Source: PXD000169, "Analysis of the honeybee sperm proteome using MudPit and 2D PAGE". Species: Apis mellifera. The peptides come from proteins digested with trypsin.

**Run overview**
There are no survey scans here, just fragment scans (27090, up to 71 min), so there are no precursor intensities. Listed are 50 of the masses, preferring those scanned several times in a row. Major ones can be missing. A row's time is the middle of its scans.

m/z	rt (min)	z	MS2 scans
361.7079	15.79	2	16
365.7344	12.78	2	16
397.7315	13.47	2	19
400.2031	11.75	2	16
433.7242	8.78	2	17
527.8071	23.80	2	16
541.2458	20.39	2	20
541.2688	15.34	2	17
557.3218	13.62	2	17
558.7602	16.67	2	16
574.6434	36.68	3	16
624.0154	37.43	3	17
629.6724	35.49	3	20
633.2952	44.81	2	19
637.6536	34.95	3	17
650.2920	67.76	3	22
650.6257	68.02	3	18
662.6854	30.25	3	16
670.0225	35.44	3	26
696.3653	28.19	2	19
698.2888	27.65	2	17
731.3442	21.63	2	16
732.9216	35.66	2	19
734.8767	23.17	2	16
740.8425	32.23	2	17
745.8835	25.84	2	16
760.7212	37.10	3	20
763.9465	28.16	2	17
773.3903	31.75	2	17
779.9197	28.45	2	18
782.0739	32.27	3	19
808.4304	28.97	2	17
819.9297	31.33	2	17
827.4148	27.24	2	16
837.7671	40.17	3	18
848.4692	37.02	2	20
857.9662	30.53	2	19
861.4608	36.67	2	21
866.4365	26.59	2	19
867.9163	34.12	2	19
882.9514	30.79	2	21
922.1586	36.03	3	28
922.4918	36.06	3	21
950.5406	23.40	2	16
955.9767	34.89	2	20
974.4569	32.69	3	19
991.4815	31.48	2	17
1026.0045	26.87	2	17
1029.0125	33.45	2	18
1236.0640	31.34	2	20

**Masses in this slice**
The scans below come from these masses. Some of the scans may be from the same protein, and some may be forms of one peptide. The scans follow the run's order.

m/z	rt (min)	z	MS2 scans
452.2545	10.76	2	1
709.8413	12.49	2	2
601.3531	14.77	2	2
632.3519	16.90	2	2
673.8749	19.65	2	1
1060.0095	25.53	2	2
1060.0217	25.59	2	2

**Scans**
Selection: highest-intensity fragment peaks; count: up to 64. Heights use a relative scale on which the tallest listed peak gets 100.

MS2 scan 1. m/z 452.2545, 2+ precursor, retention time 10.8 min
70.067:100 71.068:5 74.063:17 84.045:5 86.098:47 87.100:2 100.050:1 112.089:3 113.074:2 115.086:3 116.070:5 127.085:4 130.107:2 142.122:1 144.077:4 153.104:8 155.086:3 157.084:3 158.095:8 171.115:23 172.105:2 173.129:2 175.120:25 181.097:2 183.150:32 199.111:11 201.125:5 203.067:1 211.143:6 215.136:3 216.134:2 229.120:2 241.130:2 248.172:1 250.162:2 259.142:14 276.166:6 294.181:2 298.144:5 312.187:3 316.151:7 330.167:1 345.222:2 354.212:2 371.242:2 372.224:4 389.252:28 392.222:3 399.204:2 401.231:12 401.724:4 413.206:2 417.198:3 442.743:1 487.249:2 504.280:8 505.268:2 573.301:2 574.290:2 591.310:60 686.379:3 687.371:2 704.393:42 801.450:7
Assignments: no assignments
Best candidate: no reliable match
Part of the spectrum fits: TPLSDLTR (2+, m/z 451.75): 175.120 y1, 199.111 b2, 276.166 y2, 312.187 b3, 389.252 y3, 504.280 y4, 591.310 y5, 704.393 y6, 801.450 y7

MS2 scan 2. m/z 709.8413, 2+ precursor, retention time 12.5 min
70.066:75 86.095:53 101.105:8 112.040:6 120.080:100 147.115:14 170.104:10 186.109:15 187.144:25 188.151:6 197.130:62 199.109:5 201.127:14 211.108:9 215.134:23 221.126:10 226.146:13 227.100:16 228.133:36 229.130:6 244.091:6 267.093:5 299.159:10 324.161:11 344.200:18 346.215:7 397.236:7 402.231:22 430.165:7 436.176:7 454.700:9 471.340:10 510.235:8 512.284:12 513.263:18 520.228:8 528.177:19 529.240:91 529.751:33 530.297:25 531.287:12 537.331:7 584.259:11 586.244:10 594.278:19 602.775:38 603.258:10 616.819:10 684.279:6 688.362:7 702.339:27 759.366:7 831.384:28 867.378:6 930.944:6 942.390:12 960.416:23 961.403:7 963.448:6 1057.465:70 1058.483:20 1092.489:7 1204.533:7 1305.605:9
Assignments: 147.115 y1 +K, 402.231 y4 +GPT, 530.297 y5 +Q, 702.339 y7 +GD, 831.384 y8 +E, 960.416 y9 +E, 1057.465 y10 +P, 529.240 y10 2+, 1204.533 y11 +F, 602.775 y11 2+, 1305.605 y12 +T, 215.134 b2 +IT, 512.284 y5-H2O, 513.263 y5-NH3, 942.390 y9-H2O, 520.228 y10-H2O 2+, 594.278 y11-NH3 2+, 197.130 b2-H2O, 344.200 b3-H2O, 187.144 a2, 199.109 int PT, 227.100 int PE, 244.091 int DQ, 70.066 immonium P, 86.095 immonium L/I, 101.105 immonium K, 120.080 immonium F, 188.151 a2 isotope, 529.751 y10 2+ isotope, 1058.483 y10 isotope
Best candidate: ITFPEEGDQGPTK - near certain

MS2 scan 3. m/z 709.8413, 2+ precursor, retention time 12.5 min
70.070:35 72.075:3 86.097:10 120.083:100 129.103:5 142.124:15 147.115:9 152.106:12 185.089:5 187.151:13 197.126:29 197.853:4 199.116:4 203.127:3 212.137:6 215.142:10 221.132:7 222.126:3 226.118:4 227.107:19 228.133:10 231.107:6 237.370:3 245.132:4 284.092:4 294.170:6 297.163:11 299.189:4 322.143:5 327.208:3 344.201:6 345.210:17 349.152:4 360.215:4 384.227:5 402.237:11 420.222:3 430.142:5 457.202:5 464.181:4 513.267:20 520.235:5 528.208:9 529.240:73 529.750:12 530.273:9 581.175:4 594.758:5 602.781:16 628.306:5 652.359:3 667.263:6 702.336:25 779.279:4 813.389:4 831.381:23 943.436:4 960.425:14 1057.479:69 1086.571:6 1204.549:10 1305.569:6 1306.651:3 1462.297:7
The same precursor as scan 2 and at about the same time. Shared peaks include that scan's y4, y7, y8, y9, y10, y10 2+, y11 and y11 2+.
Assignments: 147.115 y1 +K, 345.210 y3 +PT, 402.237 y4 +G, 530.273 y5 +Q, 702.336 y7 +GD, 831.381 y8 +E, 960.425 y9 +E, 1057.479 y10 +P, 529.240 y10 2+, 1204.549 y11 +F, 602.781 y11 2+, 1305.569 y12 +T, 215.142 b2 +IT, 129.103 y1-H2O, 327.208 y3-H2O, 384.227 y4-H2O, 513.267 y5-NH3, 628.306 y6-NH3, 813.389 y8-H2O, 520.235 y10-H2O 2+, 197.126 b2-H2O, 344.201 b3-H2O, 187.151 a2, 227.107 int PE, 245.132 int FP, 86.097 immonium L/I, 120.083 immonium F, 529.750 y10 2+ isotope
Best candidate: ITFPEEGDQGPTK - near certain

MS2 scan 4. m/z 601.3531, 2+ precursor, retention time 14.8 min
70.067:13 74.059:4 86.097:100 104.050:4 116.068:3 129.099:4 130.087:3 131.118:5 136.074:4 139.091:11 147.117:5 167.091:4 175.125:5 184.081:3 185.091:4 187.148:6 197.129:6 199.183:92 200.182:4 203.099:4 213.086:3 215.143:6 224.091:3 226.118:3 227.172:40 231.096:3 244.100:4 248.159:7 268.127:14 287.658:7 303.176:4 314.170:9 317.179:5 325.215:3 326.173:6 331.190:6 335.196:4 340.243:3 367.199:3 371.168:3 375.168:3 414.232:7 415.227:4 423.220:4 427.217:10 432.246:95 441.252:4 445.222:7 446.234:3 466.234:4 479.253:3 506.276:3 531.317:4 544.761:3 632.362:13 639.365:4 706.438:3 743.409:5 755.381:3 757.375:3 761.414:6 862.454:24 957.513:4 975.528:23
Assignments: 147.117 y1 +K, 248.159 y2 +T, 335.196 y3 +S, 432.246 y4 +P, 531.317 y5 +V, 632.362 y6 +T, 761.414 y7 +E, 862.454 y8 +T, 975.528 y9 +I, 227.172 b2 +LI, 129.099 y1-H2O, 130.087 y1-NH3, 317.179 y3-H2O, 414.232 y4-H2O, 415.227 y4-NH3, 743.409 y7-H2O, 423.220 y8-NH3 2+, 957.513 y9-H2O, 479.253 y9-H2O 2+, 199.183 a2, 185.091 int PS, 187.148 int IT-CO, 197.129 int VP, 203.099 int TE-CO, 213.086 int TE-H2O, 215.143 int IT, 231.096 int TE, 427.217 int ETVP, 70.067 immonium P, 74.059 immonium T, 86.097 immonium L/I
Best candidate: LIITETVPSTK - near certain

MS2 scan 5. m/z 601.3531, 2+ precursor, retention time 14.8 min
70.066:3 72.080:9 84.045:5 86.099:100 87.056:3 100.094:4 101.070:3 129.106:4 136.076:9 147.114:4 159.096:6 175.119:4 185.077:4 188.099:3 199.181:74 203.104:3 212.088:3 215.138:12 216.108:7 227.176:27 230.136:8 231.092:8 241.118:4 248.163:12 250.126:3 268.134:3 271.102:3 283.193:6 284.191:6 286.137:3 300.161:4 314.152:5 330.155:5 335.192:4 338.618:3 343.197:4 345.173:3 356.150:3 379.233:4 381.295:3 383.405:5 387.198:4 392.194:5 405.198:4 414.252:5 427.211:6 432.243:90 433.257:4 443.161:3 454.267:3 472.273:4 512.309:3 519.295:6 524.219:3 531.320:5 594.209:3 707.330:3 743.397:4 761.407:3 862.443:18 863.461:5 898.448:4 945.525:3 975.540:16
The same precursor as scan 4 and at about the same time. Shared peaks include that scan's y1, y2, y3, y4, y5, y7, y8 and y9.
Assignments: 147.114 y1 +K, 248.163 y2 +T, 335.192 y3 +S, 432.243 y4 +P, 531.320 y5 +V, 761.407 y7 +ET, 862.443 y8 +T, 975.540 y9 +I, 227.176 b2 +LI, 129.106 y1-H2O, 743.397 y7-H2O, 199.181 a2, 215.138 int IT, 268.134 int PST-H2O, 286.137 int PST, 70.066 immonium P, 72.080 immonium V, 84.045 immonium E-H2O, 86.099 immonium L/I, 863.461 y8 isotope
Best candidate: LIITETVPSTK - near certain

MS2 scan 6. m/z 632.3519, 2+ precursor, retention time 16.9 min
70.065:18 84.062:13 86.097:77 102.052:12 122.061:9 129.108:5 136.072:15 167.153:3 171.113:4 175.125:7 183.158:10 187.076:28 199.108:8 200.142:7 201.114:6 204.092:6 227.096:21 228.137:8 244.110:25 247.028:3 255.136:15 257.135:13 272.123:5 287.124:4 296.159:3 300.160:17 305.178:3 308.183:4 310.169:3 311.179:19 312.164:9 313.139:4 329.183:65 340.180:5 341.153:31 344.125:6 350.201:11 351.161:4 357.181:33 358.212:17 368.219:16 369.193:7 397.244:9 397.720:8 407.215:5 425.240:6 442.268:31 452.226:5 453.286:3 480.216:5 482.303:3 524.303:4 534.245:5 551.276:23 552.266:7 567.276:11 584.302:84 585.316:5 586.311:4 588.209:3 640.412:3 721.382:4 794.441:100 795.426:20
Assignments: 358.212 y3 +NPK, 584.302 y5 +PE, 794.441 y7 +PL, 397.720 y7 2+, 171.113 b2 +LG, 300.160 b3 +E, 357.181 b4 +G, 567.276 y5-NH3, 340.180 y6-H2O 2+, 329.183 a4, 551.276 int PLPEN, 70.065 immonium P, 86.097 immonium L/I, 102.052 immonium E
Best candidate: LGEGLPLPENPK - near certain

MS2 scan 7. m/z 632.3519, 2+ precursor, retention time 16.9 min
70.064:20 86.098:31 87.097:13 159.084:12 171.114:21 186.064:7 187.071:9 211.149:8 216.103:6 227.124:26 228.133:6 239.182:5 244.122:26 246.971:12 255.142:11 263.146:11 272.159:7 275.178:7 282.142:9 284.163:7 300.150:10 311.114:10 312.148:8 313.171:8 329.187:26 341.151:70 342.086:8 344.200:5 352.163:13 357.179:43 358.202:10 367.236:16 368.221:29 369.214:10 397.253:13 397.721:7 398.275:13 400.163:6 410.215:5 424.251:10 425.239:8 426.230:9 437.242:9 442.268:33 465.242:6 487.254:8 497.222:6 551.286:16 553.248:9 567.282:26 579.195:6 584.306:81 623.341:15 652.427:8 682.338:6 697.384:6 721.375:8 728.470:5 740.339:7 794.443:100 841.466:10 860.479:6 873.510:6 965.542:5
Same precursor as scan 6 and at about the same time. Recurring here: that scan's b2, b4, y5, y7 and y7 2+.
Assignments: 358.202 y3 +NPK, 487.254 y4 +E, 584.306 y5 +P, 697.384 y6 +L, 794.443 y7 +P, 397.721 y7 2+, 171.114 b2 +LG, 300.150 b3 +E, 357.179 b4 +G, 567.282 y5-NH3, 282.142 b3-H2O, 272.159 a3, 329.187 a4, 623.341 precursor-H2O 2+, 187.071 int GE, 211.149 int LP, 341.151 int PEN, 437.242 int PLPE, 551.286 int PLPEN, 70.064 immonium P, 86.098 immonium L/I
Best candidate: LGEGLPLPENPK - near certain

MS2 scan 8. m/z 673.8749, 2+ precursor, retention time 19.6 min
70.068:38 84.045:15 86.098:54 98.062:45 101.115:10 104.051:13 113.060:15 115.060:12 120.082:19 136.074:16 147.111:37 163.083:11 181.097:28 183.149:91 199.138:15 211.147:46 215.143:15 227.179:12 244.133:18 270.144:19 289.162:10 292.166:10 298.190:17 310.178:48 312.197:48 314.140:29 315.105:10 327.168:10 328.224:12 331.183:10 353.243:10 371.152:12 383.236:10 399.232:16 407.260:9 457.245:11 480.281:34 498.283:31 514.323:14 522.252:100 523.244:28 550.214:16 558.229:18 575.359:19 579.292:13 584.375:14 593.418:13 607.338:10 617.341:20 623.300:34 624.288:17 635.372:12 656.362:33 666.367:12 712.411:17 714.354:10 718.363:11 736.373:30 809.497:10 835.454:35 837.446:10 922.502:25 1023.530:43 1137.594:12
Assignments: 147.111 y1 +K, 310.178 y2 +Y, 522.252 y4 +PD, 623.300 y5 +T, 736.373 y6 +I, 835.454 y7 +V, 922.502 y8 +S, 1023.530 y9 +T, 617.341 y11 2+ +PL, 211.147 b2 +IP, 292.166 y2-H2O, 718.363 y6-H2O, 407.260 b4-H2O, 183.149 a2, 215.143 int LT, 498.283 int PLTSV, 70.068 immonium P, 86.098 immonium L/I, 136.074 immonium Y
Best candidate: IPLTSVITPDYK - very likely

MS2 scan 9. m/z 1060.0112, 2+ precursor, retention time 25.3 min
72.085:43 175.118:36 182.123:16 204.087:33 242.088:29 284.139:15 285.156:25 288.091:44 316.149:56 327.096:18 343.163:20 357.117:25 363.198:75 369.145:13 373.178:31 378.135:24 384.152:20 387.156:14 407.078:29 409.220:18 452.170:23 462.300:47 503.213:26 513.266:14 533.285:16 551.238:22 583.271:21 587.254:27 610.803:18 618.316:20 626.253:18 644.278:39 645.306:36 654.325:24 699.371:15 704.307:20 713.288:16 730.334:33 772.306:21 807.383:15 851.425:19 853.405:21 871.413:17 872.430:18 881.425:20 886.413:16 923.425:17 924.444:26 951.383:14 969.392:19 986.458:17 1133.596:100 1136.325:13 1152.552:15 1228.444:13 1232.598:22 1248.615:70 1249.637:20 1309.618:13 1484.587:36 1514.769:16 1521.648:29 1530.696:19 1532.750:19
Assignments: 175.118 y1 +R, 363.198 y3 +ST, 851.425 y7, 1133.596 y10 +PAN, 1248.615 y11 +D, 1532.750 y14 +GNL, 924.444 y17 2+ +DSL, 387.156 b4, 587.254 b6 +SL, 644.278 b7 +G, 871.413 b9 +NL, 986.458 b10 +D, 1514.769 y14-H2O, 369.145 b4-H2O, 626.253 b7-H2O, 853.405 b9-H2O, 969.392 b10-NH3, 285.156 int LGN, 316.149 int DSL, 343.163 int NLD, 872.430 b9 isotope, 1249.637 y11 isotope
Best candidate: GDVDSLGNLDPANEFIVSTR - very likely

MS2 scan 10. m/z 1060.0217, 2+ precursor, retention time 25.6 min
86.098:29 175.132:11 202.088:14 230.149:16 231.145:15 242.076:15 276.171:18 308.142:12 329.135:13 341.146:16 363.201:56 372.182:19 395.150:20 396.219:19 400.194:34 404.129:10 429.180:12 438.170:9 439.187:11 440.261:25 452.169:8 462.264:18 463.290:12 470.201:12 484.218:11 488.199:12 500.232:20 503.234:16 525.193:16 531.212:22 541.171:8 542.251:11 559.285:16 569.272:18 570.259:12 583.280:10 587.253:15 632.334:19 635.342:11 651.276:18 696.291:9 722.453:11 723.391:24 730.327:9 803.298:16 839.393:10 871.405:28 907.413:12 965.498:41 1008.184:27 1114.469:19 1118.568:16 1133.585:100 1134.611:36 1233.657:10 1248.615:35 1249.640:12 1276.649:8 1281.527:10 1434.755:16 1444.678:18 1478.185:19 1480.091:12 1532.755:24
The same precursor as scan 9 and at about the same time. Shared peaks include scan 9's b6, b9, y3, y10, y11 and y14.
Assignments: 363.201 y3 +STR, 462.264 y4 +V, 965.498 y8, 1133.585 y10 +PA, 1248.615 y11 +D, 1532.755 y14 +GNL, 587.253 b6, 871.405 b9 +GNL, 372.182 int SLGN, 86.098 immonium L/I
Best candidate: GDVDSLGNLDPANEFIVSTR - very likely

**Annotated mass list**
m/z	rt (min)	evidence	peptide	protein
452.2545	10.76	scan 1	unknown	-
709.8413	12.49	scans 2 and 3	ITFPEEGDQGPTK	DnaJ homolog subfamily B member 13-like (A0A7M7G2Z9)
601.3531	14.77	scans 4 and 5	LIITETVPSTK	Uncharacterized protein LOC107964304 (A0A7M7M462)
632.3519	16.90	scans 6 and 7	LGEGLPLPENPK	DnaJ homolog subfamily B member 13-like (A0A7M7G2Z9)
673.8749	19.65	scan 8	IPLTSVITPDYK	DnaJ homolog subfamily B member 13-like (A0A7M7G2Z9)
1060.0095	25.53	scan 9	GDVDSLGNLDPANEFIVSTR	ARGK
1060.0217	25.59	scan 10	GDVDSLGNLDPANEFIVSTR	ARGK

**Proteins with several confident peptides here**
- Scans 2, 3, 6, 7 and 8: 3 peptides of DnaJ homolog subfamily B member 13-like (727642, A0A7M7G2Z9). These scans cover residues 201-213, 266-277 and 281-292 of its 370 residues.